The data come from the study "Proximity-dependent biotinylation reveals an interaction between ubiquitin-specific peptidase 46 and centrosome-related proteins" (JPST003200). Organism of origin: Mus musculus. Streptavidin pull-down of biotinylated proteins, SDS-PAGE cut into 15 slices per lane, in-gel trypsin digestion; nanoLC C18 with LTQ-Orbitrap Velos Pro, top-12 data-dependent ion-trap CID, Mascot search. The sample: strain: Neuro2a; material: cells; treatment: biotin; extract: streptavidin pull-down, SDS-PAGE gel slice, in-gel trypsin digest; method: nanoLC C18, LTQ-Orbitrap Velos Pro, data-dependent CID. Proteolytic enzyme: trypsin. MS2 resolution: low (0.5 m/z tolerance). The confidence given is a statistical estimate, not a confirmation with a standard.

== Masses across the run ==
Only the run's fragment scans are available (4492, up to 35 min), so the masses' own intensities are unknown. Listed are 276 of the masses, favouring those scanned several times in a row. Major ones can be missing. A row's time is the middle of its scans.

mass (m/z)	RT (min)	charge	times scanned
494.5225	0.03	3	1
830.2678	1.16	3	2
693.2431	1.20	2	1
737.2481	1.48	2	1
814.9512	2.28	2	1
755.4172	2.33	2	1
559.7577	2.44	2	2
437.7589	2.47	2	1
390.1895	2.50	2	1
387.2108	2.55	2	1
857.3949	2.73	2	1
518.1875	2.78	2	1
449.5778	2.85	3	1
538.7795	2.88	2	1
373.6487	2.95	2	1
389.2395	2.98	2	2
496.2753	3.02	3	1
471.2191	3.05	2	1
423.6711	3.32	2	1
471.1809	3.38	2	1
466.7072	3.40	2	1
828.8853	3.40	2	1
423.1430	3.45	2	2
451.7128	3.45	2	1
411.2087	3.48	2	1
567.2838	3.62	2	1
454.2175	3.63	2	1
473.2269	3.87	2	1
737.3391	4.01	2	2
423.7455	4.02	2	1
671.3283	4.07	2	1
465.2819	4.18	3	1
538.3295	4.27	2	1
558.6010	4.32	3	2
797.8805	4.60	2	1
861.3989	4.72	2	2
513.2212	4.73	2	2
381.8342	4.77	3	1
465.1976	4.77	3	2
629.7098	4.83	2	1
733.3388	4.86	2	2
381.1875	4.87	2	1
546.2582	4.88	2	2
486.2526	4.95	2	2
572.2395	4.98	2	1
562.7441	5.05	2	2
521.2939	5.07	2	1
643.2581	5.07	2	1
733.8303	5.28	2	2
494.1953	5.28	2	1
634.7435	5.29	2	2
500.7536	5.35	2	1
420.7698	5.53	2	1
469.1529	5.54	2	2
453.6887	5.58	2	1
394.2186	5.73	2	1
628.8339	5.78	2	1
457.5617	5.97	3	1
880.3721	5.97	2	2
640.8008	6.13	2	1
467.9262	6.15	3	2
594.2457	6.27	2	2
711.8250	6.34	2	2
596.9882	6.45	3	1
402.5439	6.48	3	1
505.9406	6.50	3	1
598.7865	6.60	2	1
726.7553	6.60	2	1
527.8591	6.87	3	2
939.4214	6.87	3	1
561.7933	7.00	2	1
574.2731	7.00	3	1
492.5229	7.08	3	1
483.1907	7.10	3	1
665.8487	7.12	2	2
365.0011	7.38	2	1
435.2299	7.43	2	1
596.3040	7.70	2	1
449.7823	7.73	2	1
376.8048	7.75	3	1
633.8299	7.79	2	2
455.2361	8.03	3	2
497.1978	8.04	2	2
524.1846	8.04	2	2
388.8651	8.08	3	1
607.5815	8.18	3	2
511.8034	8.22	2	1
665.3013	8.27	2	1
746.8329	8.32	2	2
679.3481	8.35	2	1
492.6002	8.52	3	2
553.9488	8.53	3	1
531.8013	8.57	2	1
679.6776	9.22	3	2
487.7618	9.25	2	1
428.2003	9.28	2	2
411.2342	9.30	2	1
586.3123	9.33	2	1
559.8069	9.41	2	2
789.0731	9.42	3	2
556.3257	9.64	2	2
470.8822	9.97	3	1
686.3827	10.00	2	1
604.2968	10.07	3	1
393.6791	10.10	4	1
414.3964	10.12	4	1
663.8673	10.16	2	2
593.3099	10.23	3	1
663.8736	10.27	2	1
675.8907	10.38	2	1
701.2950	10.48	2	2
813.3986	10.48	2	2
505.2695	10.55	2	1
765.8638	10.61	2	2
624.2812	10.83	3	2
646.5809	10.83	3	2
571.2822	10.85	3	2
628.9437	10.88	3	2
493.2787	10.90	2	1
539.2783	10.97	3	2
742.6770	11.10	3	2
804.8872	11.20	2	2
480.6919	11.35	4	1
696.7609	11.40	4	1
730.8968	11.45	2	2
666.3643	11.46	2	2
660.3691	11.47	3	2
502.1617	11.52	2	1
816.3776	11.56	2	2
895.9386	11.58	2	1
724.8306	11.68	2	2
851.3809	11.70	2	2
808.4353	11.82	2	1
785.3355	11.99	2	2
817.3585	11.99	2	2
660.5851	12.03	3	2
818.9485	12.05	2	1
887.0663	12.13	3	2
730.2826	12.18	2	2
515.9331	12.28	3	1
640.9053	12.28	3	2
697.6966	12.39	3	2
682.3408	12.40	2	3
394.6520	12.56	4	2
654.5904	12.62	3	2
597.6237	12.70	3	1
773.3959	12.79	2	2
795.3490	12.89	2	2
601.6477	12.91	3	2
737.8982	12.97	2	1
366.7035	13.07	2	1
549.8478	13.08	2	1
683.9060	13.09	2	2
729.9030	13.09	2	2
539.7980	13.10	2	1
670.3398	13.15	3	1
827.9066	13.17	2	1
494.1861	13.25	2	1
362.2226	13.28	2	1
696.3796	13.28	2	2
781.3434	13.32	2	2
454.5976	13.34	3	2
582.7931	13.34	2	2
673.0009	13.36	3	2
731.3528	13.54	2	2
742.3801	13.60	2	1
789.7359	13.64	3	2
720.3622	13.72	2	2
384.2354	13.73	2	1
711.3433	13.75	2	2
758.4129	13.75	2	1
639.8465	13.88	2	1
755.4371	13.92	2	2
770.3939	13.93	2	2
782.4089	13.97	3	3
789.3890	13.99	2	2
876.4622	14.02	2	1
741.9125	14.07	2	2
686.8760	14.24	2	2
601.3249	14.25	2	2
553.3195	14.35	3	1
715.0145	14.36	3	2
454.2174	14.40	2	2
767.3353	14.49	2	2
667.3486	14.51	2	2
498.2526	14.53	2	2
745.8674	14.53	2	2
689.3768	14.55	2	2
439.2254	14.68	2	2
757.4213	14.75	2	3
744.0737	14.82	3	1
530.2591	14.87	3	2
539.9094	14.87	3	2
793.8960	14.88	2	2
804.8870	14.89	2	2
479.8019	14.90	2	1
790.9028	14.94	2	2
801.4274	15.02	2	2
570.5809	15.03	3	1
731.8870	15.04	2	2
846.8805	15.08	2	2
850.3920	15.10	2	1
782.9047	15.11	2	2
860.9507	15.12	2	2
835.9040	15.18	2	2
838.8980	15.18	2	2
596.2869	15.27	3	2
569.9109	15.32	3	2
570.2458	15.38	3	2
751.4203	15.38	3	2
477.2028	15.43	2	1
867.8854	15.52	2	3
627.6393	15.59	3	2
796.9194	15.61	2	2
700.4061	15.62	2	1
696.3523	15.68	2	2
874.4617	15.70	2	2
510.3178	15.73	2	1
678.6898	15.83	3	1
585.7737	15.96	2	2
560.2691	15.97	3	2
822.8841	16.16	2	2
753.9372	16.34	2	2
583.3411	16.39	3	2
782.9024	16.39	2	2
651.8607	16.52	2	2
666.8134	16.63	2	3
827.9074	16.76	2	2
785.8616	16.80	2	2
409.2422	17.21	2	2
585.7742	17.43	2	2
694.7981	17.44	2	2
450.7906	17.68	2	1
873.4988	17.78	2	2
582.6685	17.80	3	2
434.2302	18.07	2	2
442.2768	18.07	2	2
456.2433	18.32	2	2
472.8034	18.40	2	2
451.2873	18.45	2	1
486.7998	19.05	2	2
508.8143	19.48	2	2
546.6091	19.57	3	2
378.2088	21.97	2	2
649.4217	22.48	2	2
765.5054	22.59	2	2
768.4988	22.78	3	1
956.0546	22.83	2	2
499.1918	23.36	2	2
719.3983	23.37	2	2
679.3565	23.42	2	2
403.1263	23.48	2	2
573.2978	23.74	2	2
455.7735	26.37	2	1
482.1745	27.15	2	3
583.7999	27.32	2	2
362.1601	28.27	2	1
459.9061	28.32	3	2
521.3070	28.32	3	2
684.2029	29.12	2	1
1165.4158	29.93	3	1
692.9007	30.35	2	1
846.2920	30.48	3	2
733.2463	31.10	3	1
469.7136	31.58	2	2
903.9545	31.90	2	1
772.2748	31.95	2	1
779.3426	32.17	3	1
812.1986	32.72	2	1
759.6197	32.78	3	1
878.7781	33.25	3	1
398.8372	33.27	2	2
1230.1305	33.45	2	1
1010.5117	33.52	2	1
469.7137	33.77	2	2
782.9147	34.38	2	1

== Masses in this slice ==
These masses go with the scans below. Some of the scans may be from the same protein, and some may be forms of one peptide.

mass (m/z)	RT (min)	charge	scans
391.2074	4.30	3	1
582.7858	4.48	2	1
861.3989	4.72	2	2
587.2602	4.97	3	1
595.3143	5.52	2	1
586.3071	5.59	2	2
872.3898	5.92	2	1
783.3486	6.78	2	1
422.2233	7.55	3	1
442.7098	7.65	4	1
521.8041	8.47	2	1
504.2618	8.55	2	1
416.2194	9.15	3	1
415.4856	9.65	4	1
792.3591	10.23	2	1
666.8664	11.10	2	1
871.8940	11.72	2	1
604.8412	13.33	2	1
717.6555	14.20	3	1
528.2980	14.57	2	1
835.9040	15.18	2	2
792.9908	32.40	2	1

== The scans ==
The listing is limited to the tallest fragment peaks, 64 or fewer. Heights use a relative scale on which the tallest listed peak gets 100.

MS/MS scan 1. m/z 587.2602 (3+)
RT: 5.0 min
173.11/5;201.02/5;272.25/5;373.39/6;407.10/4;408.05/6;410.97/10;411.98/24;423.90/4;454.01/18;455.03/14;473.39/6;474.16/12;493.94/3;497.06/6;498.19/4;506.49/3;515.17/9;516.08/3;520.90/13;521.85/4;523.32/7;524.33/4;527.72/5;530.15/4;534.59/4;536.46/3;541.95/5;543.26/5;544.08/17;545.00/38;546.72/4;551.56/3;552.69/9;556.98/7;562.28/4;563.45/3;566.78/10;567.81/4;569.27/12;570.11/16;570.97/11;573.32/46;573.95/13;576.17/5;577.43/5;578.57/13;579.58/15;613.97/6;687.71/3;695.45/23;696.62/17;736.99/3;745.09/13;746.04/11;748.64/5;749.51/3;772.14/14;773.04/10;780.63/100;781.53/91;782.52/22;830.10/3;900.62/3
Ion assignments: a2 173.11, b2 201.02, b3 272.25, y13+++ 520.90, y4-H2O 569.27, y9++ or y4-NH3 570.11, y10++ 613.97, y11++ 695.45, y12++ 745.09, y13++ 780.63, y14++ 830.10
Plausible peptides:
1. TVAVYSEQDTGQM[Oxidation]HR with a sodium ion in place of a proton (+21.982 Da); the site is not settled [good, 90%]

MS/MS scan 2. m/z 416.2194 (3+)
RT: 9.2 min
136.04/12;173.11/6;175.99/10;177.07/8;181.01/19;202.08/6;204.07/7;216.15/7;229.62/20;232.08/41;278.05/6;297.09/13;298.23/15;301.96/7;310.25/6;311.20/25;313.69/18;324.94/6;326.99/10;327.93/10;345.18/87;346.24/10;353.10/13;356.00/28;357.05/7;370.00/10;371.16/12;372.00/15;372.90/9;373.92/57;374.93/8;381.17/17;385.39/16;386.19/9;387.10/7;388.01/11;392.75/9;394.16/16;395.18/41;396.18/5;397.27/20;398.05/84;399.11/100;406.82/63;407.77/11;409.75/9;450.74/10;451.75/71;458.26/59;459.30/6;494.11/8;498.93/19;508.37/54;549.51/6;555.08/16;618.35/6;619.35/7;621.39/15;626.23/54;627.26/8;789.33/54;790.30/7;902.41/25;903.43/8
Ion assignments: immonium Y 136.04, y3++ 173.11, y4++ 229.62, y2 232.08, b5++ 278.05, b3 or y5++ 311.20, b6++ 313.69, y3 345.18, b7++ 395.18, b8++ 451.75, y4 458.26, y4 isotope 459.30, b9++ 508.37, b5 555.08, y5 621.39, b6 626.23, b6 isotope 627.26, b7 789.33, b7 isotope 790.30, b8 902.41, b8 isotope 903.43
Plausible peptides:
1. [Gln->pyro-Glu]-QKADEAYLIGR [firm, 99%]

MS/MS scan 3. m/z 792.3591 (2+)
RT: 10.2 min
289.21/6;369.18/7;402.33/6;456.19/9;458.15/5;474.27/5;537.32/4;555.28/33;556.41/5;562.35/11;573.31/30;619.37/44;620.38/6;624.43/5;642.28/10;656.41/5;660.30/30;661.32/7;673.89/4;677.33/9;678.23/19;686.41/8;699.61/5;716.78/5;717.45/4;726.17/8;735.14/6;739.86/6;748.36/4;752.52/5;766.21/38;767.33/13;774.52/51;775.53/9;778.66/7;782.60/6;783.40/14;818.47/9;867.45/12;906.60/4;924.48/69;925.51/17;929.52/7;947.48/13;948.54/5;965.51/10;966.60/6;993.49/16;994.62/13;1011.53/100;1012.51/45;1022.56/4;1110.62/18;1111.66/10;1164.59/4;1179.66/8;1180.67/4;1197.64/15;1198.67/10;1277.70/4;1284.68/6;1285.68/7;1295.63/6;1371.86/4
Ion assignments: y3 289.21, b4-H2O 369.18, y4 402.33, b5-H2O 456.19, b5 474.27, b6-H2O 555.28, b6-H2O isotope 556.41, y5 562.35, b6 573.31, y6 619.37, y6 isotope 620.38, b7-H2O 642.28, b7 660.30, b7 isotope 661.32, y14-H2O++ 677.33, y14++ 686.41, b8 717.45, y15++ 735.14, y7-H2O 748.36, parent-H2O++ 783.40, b9 818.47, y8 867.45, y9-H2O 906.60, y9 924.48, y9 isotope 925.51, b10-H2O 947.48, b10-H2O isotope 948.54, b10 965.51, b10 isotope 966.60, y10-H2O 993.49, y10 1011.53, y10 isotope 1012.51, b11 1022.56, y11 1110.62, y11 isotope 1111.66, b12-H2O 1164.59, y12-H2O 1179.66, y12 1197.64, y12 isotope 1198.67, b13-H2O 1277.70, y13 1284.68, b13 1295.63
Plausible peptides:
1. DPSSSVSGTFGC[Carbamidomethyl]LGGR [firm, 99%]

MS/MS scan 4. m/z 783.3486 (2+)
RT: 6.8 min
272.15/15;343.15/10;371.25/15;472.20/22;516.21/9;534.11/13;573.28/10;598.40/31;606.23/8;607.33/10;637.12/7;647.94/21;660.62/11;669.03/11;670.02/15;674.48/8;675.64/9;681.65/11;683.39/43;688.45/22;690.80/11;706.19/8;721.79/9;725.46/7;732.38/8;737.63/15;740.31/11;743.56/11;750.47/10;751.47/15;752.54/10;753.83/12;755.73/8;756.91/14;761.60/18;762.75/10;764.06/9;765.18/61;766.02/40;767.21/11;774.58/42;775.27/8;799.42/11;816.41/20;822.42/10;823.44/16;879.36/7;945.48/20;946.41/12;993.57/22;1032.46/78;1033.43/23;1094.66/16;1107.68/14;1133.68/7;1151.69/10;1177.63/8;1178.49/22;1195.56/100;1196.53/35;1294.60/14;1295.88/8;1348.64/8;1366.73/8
Relative to scan 1, this peptide measures about 194.08 Da lighter. Recurring here: that scan's b3. Shifted by that mass, divided by the ion's charge: scan 1's y11++ to 598.40 (y10++ here), y12++ to 647.94 (y11++ here), y13++ to 683.39 (y12++ here).
Ion assignments: b3 272.15, b4 371.25, y4 472.20, y5 573.28, y10++ 598.40, y11++ 647.94, y12++ 683.39, y6 688.45, b7-H2O 732.38, b7 750.47, parent-H2O++ 774.58, y7-NH3 799.42, y7 816.41, y8 945.48, y8 isotope 946.41, b9 993.57, y9 1032.46, y9 isotope 1033.43, b10 1094.66, b11-H2O 1133.68, b11 1151.69, y10-NH3 1178.49, y10 1195.56, y10 isotope 1196.53, y11 1294.60, y12-NH3 1348.64
Plausible peptides:
1. TVAVYSEQDTGQMH [firm, 99%]

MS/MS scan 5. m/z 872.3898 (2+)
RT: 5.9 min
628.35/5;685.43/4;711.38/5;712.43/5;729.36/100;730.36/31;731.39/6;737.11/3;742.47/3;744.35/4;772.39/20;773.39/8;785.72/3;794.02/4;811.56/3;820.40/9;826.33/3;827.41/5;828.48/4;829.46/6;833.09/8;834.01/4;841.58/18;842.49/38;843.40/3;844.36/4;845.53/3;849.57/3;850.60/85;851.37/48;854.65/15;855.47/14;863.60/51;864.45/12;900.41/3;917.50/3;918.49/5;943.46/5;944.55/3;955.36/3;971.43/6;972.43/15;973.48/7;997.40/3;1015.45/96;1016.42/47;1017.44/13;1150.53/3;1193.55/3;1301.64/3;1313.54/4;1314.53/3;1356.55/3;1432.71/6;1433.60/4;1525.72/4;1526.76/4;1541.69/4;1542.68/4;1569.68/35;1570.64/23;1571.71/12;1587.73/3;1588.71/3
Ion assignments: y5 628.35, y6-H2O 711.38, y6 729.36, y6 isotope 730.36, a7 744.35, b7 772.39, b7 isotope 773.39, y7-H2O 826.33, y7-NH3 827.41, y7 844.36, y7 isotope 845.53, parent-H2O++ 863.60, b8 900.41, y8-NH3 955.36, y8 972.43, y8 isotope 973.48, b9-H2O 997.40, b9 1015.45, b9 isotope 1016.42, y10-NH3 1193.55, b12 1301.64, y11-NH3 1356.55, b13 1432.71, b13 isotope 1433.60, y13-H2O 1525.72, y13-H2O isotope 1526.76, a14 1541.69, b14 1569.68, b14 isotope 1570.64
Plausible peptides:
1. TVAVYSEQDTGQMHR with a sodium ion in place of a proton (+21.982 Da) (unlocalised) [good, 90%]

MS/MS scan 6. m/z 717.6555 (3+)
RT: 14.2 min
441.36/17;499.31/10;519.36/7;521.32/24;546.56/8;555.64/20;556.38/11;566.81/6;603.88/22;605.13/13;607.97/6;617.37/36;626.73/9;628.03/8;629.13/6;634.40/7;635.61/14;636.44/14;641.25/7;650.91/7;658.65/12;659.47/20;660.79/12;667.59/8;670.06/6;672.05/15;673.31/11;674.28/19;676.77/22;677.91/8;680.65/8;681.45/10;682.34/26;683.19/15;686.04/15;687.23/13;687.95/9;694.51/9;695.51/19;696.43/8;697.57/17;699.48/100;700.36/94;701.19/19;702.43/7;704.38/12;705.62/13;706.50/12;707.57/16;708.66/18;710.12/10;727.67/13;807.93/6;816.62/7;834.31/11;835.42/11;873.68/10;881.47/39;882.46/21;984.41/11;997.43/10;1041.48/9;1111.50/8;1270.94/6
Ion assignments: y8++ 441.36, b9++ 499.31, b5 519.36, y9++ 521.32, b10++ 555.64, b6-NH3 617.37, b6 634.40, y11++ 659.47, y14-H2O++ 807.93, b8 834.31, y8 881.47, y8 isotope 882.46, b9 997.43, y9 1041.48
Plausible peptides:
1. EGANFDSIYIC[Carbamidomethyl]PSTFAC[Carbamidomethyl]AK [good, 90%]

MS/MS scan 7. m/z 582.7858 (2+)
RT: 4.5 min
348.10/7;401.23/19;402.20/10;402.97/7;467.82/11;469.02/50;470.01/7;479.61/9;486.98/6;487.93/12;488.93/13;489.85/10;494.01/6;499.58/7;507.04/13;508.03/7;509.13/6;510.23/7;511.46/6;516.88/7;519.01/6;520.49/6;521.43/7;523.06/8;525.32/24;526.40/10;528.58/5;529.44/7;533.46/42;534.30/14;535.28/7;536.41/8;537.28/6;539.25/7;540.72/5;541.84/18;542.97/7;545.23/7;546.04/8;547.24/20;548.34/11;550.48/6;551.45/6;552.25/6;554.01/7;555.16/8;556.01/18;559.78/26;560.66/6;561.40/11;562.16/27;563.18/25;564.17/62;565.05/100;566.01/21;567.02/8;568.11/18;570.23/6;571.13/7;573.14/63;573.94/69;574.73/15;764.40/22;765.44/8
Ion assignments: y3 401.23, y11++ 533.46, b7 562.16, parent-H2O++ 573.94, b9 764.40, b9 isotope 765.44
Plausible peptides:
1. VPGGPGPSDPER [good, 85%]
2. another sequence or form [speculative, 15%]

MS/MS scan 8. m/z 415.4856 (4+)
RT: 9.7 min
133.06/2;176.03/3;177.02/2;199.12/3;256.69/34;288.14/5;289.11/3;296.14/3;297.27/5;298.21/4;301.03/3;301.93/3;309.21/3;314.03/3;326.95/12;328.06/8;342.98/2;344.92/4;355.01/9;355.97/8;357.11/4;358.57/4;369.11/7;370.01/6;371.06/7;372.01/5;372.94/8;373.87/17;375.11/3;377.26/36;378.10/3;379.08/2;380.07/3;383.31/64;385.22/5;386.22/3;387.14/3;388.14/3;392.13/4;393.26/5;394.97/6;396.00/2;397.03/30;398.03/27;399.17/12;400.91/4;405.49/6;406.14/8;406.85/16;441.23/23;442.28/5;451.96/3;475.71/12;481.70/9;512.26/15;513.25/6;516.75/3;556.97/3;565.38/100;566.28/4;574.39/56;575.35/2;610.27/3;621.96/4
Ion assignments: b2 199.12, y2 288.14, y10+++ 383.31, b4 441.23, b4 isotope 442.28, b5 512.26, y10++ 574.39
Plausible peptides:
1. VVEIAPATHLDPQLR [firm, 98%]

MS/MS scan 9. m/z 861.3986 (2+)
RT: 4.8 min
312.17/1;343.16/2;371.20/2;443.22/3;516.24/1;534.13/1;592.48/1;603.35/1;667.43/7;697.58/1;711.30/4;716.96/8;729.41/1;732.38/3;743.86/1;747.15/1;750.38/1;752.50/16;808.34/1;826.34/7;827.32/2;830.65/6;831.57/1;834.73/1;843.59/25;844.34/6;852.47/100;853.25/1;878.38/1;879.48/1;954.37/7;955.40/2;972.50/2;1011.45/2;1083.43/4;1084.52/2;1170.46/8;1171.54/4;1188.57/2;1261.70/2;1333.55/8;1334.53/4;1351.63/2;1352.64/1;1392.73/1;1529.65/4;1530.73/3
Ion assignments: y3 443.22, y11-H2O++ 667.43, y6-H2O 711.30, y12-H2O++ 716.96, b7-H2O 732.38, y13-H2O++ 752.50, y7-H2O 826.34, parent-H2O++ 852.47, y8-H2O 954.37, y9-H2O 1083.43, y10-H2O 1170.46, y11-H2O 1333.55, b14-H2O 1529.65
Plausible peptides:
1. TVAVYSEQDTGQMHR [firm, 99%]

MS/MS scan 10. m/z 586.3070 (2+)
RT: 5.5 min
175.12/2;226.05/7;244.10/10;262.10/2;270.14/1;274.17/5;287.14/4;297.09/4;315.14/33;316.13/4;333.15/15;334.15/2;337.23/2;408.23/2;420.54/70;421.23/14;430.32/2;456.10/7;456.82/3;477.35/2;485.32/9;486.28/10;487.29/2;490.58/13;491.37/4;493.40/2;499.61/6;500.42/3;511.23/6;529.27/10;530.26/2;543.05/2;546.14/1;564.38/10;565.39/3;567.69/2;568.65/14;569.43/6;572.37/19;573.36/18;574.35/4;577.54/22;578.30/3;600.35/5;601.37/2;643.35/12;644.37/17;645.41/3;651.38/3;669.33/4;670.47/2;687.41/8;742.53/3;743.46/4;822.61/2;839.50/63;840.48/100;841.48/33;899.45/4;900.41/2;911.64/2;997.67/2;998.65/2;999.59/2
Ion assignments: b3-H2O 244.10, b3 262.10, y2 274.17, b4-H2O 315.14, b4 333.15, y8++ 420.54, y4 485.32, b6-H2O 511.23, b6 529.27, b6 isotope 530.26, y5 572.37, parent-H2O++ 577.54, b7 600.35, b7 isotope 601.37, y6 643.35, b8-H2O 669.33, b8-H2O isotope 670.47, b8 687.41, y7 742.53, y8 839.50
Plausible peptides:
1. SSSAPVASPNVR [firm, 99%]

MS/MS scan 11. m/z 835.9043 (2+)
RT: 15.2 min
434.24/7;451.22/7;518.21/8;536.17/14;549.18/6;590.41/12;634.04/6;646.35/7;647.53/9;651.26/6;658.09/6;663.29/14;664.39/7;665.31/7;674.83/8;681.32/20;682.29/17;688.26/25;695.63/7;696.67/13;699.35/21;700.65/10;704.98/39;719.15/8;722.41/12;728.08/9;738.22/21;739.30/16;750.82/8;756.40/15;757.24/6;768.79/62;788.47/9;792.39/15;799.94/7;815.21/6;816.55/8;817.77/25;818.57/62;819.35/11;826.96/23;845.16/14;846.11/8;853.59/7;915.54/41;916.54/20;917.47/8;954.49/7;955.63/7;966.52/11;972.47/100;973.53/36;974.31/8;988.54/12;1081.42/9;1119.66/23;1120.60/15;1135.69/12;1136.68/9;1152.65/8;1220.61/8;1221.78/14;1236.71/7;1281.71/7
Ion assignments: b4-NH3 434.24, b4 451.22, y5 590.41, b6-H2O 681.32, b6 699.35, y13++ 704.98, b7 756.40, b7 isotope 757.24, y7 818.57, parent-H2O++ 826.96, y8 915.54, y8 isotope 916.54, y9-H2O 954.49, y9-NH3 955.63, b9 966.52, y9 972.47, y9 isotope 973.53, b10 1081.42, y10 1119.66, y10 isotope 1120.60, y11 1220.61, b12 1281.71
Plausible peptides:
1. DFTSTFGPLDSLNTR [firm, 99%]

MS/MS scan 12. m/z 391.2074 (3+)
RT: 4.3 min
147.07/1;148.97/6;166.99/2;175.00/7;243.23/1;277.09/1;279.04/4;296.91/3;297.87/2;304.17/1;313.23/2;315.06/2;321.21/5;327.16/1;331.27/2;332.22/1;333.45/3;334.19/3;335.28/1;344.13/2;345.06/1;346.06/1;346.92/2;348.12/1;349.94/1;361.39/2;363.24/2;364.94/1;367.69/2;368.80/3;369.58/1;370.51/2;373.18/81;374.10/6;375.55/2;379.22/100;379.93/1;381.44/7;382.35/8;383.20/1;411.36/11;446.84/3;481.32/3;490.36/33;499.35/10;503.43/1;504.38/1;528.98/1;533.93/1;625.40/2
Ion assignments: y8-H2O++ 411.36, b11-H2O++ or y10-H2O++ 490.36, y10++ or b11++ 499.35
Plausible peptides:
1. SSSAPVASPNVR [fair, 80%]
2. another sequence or form [speculative, 20%]

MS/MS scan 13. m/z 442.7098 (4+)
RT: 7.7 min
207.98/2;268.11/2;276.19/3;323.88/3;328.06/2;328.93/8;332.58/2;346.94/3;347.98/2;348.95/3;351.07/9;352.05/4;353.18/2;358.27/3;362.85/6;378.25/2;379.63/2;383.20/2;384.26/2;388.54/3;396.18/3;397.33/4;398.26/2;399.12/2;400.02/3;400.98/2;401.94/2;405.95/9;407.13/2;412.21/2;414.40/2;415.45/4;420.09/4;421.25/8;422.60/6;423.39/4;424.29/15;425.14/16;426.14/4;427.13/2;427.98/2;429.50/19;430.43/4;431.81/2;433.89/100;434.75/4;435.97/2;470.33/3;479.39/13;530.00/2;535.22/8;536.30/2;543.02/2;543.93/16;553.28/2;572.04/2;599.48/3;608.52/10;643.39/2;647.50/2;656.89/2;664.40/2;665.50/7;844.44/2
Ion assignments: y2 276.19, y3-H2O 421.25, b8++ 479.39, b9++ 543.93, y4 553.28, b10++ 608.52, b7 844.44
Plausible peptides:
1. VVHSYEELEENYTR [firm, 99%]

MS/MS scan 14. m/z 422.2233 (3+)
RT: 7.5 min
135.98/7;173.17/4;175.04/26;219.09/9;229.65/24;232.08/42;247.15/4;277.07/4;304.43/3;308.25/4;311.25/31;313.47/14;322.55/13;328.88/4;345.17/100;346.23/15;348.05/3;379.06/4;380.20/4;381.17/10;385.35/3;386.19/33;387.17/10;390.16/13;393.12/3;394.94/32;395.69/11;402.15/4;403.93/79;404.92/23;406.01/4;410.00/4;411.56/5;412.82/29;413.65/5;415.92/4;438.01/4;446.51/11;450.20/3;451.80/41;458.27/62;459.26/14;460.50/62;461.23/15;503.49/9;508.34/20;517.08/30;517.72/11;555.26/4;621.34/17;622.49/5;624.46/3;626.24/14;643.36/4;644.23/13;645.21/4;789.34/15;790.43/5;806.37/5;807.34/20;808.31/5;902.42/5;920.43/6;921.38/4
Against scan 2, the neutral mass is about 18.01 Da heavier. Recurring here: that scan's y2, y3, y3++, y4, y4++ and y5. Moved by the same mass, divided by the ion's charge: that scan's b6 to 644.23, b6++ to 322.55, b7 to 807.34, b7++ to 403.93, b8 to 920.43.
Ion assignments: immonium Y 135.98, y3++ 173.17, y1 175.04, y4++ 229.65, y2 232.08, y5++ 311.25, b6++ 322.55, y3 345.17, b7++ 403.93, b8-H2O++ 451.80, y4 458.27, y4 isotope 459.26, b8++ 460.50, b9-H2O++ 508.34, b9++ 517.08, b5-H2O 555.26, y5 621.34, y5 isotope 622.49, b6-H2O 626.24, b6 644.23, b6 isotope 645.21, b7-H2O 789.34, b7-H2O isotope 790.43, b7 807.34, b7 isotope 808.31, b8-H2O 902.42, b8 920.43, b8 isotope 921.38
Plausible peptides:
1. Q[Deamidated]KADEAYLIGR [good, 95%]

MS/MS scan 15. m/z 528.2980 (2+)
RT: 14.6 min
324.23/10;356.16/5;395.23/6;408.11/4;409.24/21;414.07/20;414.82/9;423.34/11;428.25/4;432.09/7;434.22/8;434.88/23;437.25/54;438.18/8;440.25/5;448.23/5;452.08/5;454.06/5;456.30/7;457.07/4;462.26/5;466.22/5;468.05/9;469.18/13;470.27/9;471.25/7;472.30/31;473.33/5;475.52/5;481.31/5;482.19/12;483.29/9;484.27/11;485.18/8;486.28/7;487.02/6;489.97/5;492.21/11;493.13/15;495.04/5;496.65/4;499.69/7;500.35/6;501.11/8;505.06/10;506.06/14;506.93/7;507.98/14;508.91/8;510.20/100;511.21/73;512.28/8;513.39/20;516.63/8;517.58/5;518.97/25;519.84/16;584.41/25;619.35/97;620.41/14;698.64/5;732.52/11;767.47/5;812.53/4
Ion assignments: b3 324.23, y7++ 423.34, b4 437.25, b4 isotope 438.18, y4 472.30, y4 isotope 473.33, b5 584.41, y5 619.35, y5 isotope 620.41, y6 732.52, b7 812.53
Plausible peptides:
1. [Gln->pyro-Glu]-QVLLFNNPK [good, 95%]

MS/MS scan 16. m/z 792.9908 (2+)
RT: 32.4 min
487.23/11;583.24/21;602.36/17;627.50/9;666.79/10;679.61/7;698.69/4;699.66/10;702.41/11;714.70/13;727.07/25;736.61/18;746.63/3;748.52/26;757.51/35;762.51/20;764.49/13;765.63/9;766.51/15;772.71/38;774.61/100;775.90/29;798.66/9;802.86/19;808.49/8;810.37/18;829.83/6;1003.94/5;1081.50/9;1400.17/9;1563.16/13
Ion assignments: no ion series assigned
Plausible peptides: no reliable match

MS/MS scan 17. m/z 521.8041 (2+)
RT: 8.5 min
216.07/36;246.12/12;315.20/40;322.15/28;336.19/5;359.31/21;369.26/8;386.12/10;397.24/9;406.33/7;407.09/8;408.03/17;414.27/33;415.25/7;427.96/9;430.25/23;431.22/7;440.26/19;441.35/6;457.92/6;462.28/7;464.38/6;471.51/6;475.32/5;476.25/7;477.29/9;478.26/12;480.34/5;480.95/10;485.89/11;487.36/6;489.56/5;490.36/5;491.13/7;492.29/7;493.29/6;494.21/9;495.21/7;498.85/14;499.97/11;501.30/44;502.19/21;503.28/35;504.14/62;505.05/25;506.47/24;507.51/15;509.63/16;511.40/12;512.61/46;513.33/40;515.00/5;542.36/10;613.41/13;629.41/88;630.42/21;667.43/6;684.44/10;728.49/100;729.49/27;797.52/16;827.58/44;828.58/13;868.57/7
Ion assignments: b2 216.07, y2 246.12, b3 315.20, y3 359.31, b4-NH3 397.24, b4 414.27, b4 isotope 415.25, y4 430.25, y4 isotope 431.22, y9++ 471.51, y5 501.30, parent-H2O++ 512.61, b5 542.36, b6 613.41, y6 629.41, y6 isotope 630.42, b7-NH3 667.43, b7 684.44, y7 728.49, y7 isotope 729.49, b8 797.52, y8 827.58, y8 isotope 828.58, b9 868.57
Plausible peptides:
1. TNVVQAAIAR [firm, 99%]

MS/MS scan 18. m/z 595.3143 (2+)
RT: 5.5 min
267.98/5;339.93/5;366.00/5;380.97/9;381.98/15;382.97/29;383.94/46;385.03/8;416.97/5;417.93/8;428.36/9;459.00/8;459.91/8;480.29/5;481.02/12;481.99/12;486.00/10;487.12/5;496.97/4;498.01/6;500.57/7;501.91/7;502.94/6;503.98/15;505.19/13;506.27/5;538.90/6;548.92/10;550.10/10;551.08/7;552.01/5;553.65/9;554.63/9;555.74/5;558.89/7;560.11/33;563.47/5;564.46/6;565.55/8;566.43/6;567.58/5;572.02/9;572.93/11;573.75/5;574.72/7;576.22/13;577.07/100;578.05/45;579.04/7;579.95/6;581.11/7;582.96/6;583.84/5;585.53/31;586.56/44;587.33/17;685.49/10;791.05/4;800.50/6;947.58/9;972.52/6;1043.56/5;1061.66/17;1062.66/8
Ion assignments: b6++ 381.98, y4 428.36, parent-H2O++ 586.56, y6 685.49, y7 800.50, y8 947.58, b8 972.52, y9 1061.66, y9 isotope 1062.66
Plausible peptides:
1. KNFDQEPLAK [good, 90%]

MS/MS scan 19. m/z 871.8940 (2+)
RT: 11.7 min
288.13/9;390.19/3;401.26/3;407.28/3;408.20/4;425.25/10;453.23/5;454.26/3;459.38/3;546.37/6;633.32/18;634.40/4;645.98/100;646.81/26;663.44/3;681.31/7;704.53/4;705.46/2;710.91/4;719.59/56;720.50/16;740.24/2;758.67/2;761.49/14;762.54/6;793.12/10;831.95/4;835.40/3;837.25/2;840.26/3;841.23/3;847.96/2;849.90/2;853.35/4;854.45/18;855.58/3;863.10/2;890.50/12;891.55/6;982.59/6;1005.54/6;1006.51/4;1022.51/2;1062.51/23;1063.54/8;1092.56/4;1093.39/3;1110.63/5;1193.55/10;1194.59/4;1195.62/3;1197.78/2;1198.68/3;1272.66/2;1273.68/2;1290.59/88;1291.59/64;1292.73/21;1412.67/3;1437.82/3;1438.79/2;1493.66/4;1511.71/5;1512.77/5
Ion assignments: b3-H2O 288.13, a4 425.25, b4 453.23, y4 459.38, y5 546.37, y6 633.32, y6 isotope 634.40, y13++ 645.98, b6-H2O 663.44, b6 681.31, y7 704.53, y7 isotope 705.46, y14++ 719.59, y8 761.49, y8 isotope 762.54, y15++ 793.12, b8-H2O 835.40, b8 853.35, parent-H2O++ 863.10, y9 890.50, y9 isotope 891.55, b9 982.59, y10 1005.54, y10 isotope 1006.51, y11 1062.51, y11 isotope 1063.54, b11-H2O 1092.56, b11 1110.63, y12 1193.55, y12 isotope 1194.59, y13-H2O 1272.66, y13 1290.59, y13 isotope 1291.59, b14 1412.67, y14 1437.82, y14 isotope 1438.79, b15-H2O 1493.66, b15 1511.71, b15 isotope 1512.77
Plausible peptides:
1. GTFFPMGDEGASSQVGR [firm, 99%]

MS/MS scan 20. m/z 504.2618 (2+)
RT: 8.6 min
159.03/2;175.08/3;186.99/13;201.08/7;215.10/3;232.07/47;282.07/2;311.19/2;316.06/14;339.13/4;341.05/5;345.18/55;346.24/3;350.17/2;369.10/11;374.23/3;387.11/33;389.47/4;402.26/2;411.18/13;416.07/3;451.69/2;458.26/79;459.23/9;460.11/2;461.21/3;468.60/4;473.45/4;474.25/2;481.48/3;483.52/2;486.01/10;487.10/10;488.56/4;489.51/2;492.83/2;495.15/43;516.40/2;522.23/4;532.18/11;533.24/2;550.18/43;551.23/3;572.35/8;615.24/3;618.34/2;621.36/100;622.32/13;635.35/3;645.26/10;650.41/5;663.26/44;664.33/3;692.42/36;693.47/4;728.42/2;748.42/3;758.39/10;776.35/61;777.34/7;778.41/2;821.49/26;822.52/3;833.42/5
Relative to scan 2, this peptide measures about 239.13 Da lighter. Recurring here: that scan's y2, y3, y4 and y5. Shifted by that mass: scan 2's b5 to 316.06 (b3 here), b6 to 387.11 (b4 here), b7 to 550.18 (b5 here), b8 to 663.26 (b6 here).
Ion assignments: a2 159.03, y1 175.08, b2 186.99, y2-NH3 215.10, y2 232.07, b3 316.06, y3 345.18, b4-H2O 369.10, b4 387.11, y7++ 411.18, y4 458.26, y4 isotope 459.23, parent-H2O++ 495.15, a5 522.23, b5-H2O 532.18, b5-H2O isotope 533.24, b5 550.18, b5 isotope 551.23, y5 621.36, y5 isotope 622.32, b6-H2O 645.26, b6 663.26, b6 isotope 664.33, y6 692.42, y6 isotope 693.47, b7-H2O 758.39, b7 776.35, b7 isotope 777.34, y7 821.49, y7 isotope 822.52, b8 833.42
Plausible peptides:
1. ADEAYLIGR [firm, 99%]

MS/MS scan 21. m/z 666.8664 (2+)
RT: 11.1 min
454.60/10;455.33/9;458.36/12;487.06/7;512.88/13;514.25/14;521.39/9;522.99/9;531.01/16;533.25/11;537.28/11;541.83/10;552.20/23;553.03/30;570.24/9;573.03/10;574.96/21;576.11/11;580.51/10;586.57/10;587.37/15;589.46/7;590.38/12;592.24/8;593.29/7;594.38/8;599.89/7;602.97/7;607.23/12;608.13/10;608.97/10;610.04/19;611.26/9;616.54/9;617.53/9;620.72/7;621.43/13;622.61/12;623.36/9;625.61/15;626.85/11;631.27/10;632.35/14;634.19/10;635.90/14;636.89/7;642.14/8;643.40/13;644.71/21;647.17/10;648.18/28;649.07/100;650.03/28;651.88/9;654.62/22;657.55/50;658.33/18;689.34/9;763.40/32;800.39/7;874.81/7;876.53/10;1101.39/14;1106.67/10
Ion assignments: y4 533.25, b5 570.24, y5 632.35, parent-H2O++ 657.55, y6 763.40, b7 800.39, y7 876.53, y9 1106.67
Plausible peptides:
1. ILETIMVQETR [good, 95%]

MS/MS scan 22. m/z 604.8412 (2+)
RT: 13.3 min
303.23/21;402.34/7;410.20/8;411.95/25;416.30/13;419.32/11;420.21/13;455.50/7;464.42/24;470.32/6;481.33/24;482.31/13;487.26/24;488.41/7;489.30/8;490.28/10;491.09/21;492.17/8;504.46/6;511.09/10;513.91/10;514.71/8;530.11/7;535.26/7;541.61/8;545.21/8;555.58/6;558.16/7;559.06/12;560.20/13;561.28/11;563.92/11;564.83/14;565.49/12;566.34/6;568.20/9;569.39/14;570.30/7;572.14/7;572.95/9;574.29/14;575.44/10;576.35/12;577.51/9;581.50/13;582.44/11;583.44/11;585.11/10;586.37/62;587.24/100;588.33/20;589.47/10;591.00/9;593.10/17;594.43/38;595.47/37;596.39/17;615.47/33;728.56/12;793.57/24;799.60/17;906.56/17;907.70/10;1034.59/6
Ion assignments: y2 303.23, b4 410.20, y3 416.30, y8++ or b5-NH3 464.42, y4-NH3 470.32, b5 481.33, y4 487.26, y4 isotope 488.41, y9++ 513.91, b6-H2O 576.35, b6 594.43, y5 615.47, y6 728.56, b8 793.57, y7 799.60, b9 906.56, b9 isotope 907.70, b10 1034.59
Plausible peptides:
1. [Gln->pyro-Glu]-QAVQALQALQR [firm, 99%]

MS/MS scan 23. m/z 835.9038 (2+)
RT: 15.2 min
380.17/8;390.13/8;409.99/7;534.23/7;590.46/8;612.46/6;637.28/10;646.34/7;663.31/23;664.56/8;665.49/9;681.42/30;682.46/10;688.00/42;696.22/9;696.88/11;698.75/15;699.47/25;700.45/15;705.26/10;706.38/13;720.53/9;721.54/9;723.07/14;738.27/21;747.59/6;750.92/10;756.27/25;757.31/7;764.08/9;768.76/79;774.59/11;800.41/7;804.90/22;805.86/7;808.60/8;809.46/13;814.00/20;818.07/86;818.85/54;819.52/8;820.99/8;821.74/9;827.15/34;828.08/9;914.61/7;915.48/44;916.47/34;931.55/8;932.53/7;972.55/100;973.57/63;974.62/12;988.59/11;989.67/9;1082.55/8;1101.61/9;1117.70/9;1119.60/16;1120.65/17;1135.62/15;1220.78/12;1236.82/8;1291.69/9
Same precursor as scan 11 and at about the same time. The peaks in common include that scan's b6, b7, y5, y8, y9, y10 and y11.
Ion assignments: y3 390.13, y7++ 409.99, b5-H2O 534.23, y5 590.46, b6-H2O 681.42, b6-H2O isotope 682.46, b6 699.47, b6 isotope 700.45, y6 705.26, b7-H2O 738.27, b7 756.27, b7 isotope 757.31, y7-H2O 800.41, parent-H2O++ 827.15, y8 915.48, y9 972.55, y9 isotope 973.57, y10-H2O 1101.61, y10 1119.60, y11 1220.78
Plausible peptides:
1. DFTSTFGPLDSLNTR [firm, 99%]

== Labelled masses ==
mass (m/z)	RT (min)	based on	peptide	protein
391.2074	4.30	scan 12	SSSAPVASPNVR (uncertain)	Pc, if the peptide is right
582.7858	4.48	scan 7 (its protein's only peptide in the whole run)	VPGGPGPSDPER	Fgd1 (rests on one peptide)
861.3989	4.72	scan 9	TVAVYSEQDTGQMHR	Pc
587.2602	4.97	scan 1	TVAVYSEQDTGQM[Oxidation]HR and a sodium ion in place of a proton (+21.982 Da), position not fixed by the fragments	Pc
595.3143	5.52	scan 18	KNFDQEPLAK	Unc5b
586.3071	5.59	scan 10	SSSAPVASPNVR	Pc
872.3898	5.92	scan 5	TVAVYSEQDTGQMHR with a sodium ion in place of a proton (+21.982 Da) (unlocalised)	Pc
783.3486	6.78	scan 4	TVAVYSEQDTGQMH	Pc
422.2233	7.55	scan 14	Q[Deamidated]KADEAYLIGR	Pc
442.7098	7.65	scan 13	VVHSYEELEENYTR	Pc
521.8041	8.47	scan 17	TNVVQAAIAR	Inpp5f
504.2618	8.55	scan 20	ADEAYLIGR	Pc
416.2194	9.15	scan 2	[Gln->pyro-Glu]-QKADEAYLIGR	Pc
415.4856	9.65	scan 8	VVEIAPATHLDPQLR	Pc
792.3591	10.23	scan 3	DPSSSVSGTFGC[Carbamidomethyl]LGGR	Unc5b
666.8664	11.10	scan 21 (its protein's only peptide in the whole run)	ILETIMVQETR	Rbl1 (rests on one peptide)
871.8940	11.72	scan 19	GTFFPMGDEGASSQVGR	Hdac6
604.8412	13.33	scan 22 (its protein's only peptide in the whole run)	[Gln->pyro-Glu]-QAVQALQALQR	Phc1 (rests on one peptide)
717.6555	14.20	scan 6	EGANFDSIYIC[Carbamidomethyl]PSTFAC[Carbamidomethyl]AK	Hdac6
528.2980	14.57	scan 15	[Gln->pyro-Glu]-QVLLFNNPK	Inpp5f
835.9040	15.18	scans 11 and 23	DFTSTFGPLDSLNTR	a variant or close relative of Pc
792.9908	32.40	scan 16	unlabelled	-

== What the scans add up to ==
- Scans 1, 2, 4, 5, 8, 9, 10, 11, 13, 14, 20 and 23: 8 peptides of Pyruvate carboxylase, mitochondrial (Pc, Q05920) or of its close relatives. Scan 12 may belong here too.
- Scans 3 and 18: 2 peptides of Netrin receptor UNC5B (Unc5b, Q8K1S3). These scans cover residues 153-162 and 540-555 of its 945 residues.
- Scans 6 and 19: 2 peptides of Protein deacetylase HDAC6 (Hdac6, Q9Z2V5). These scans cover residues 561-579 and 676-692 of its 1149 residues.
- Scans 15 and 17: 2 peptides of Phosphatidylinositide phosphatase SAC2 (Inpp5f, Q8CDA1). These scans cover residues 394-402 and 465-474 of its 1132 residues.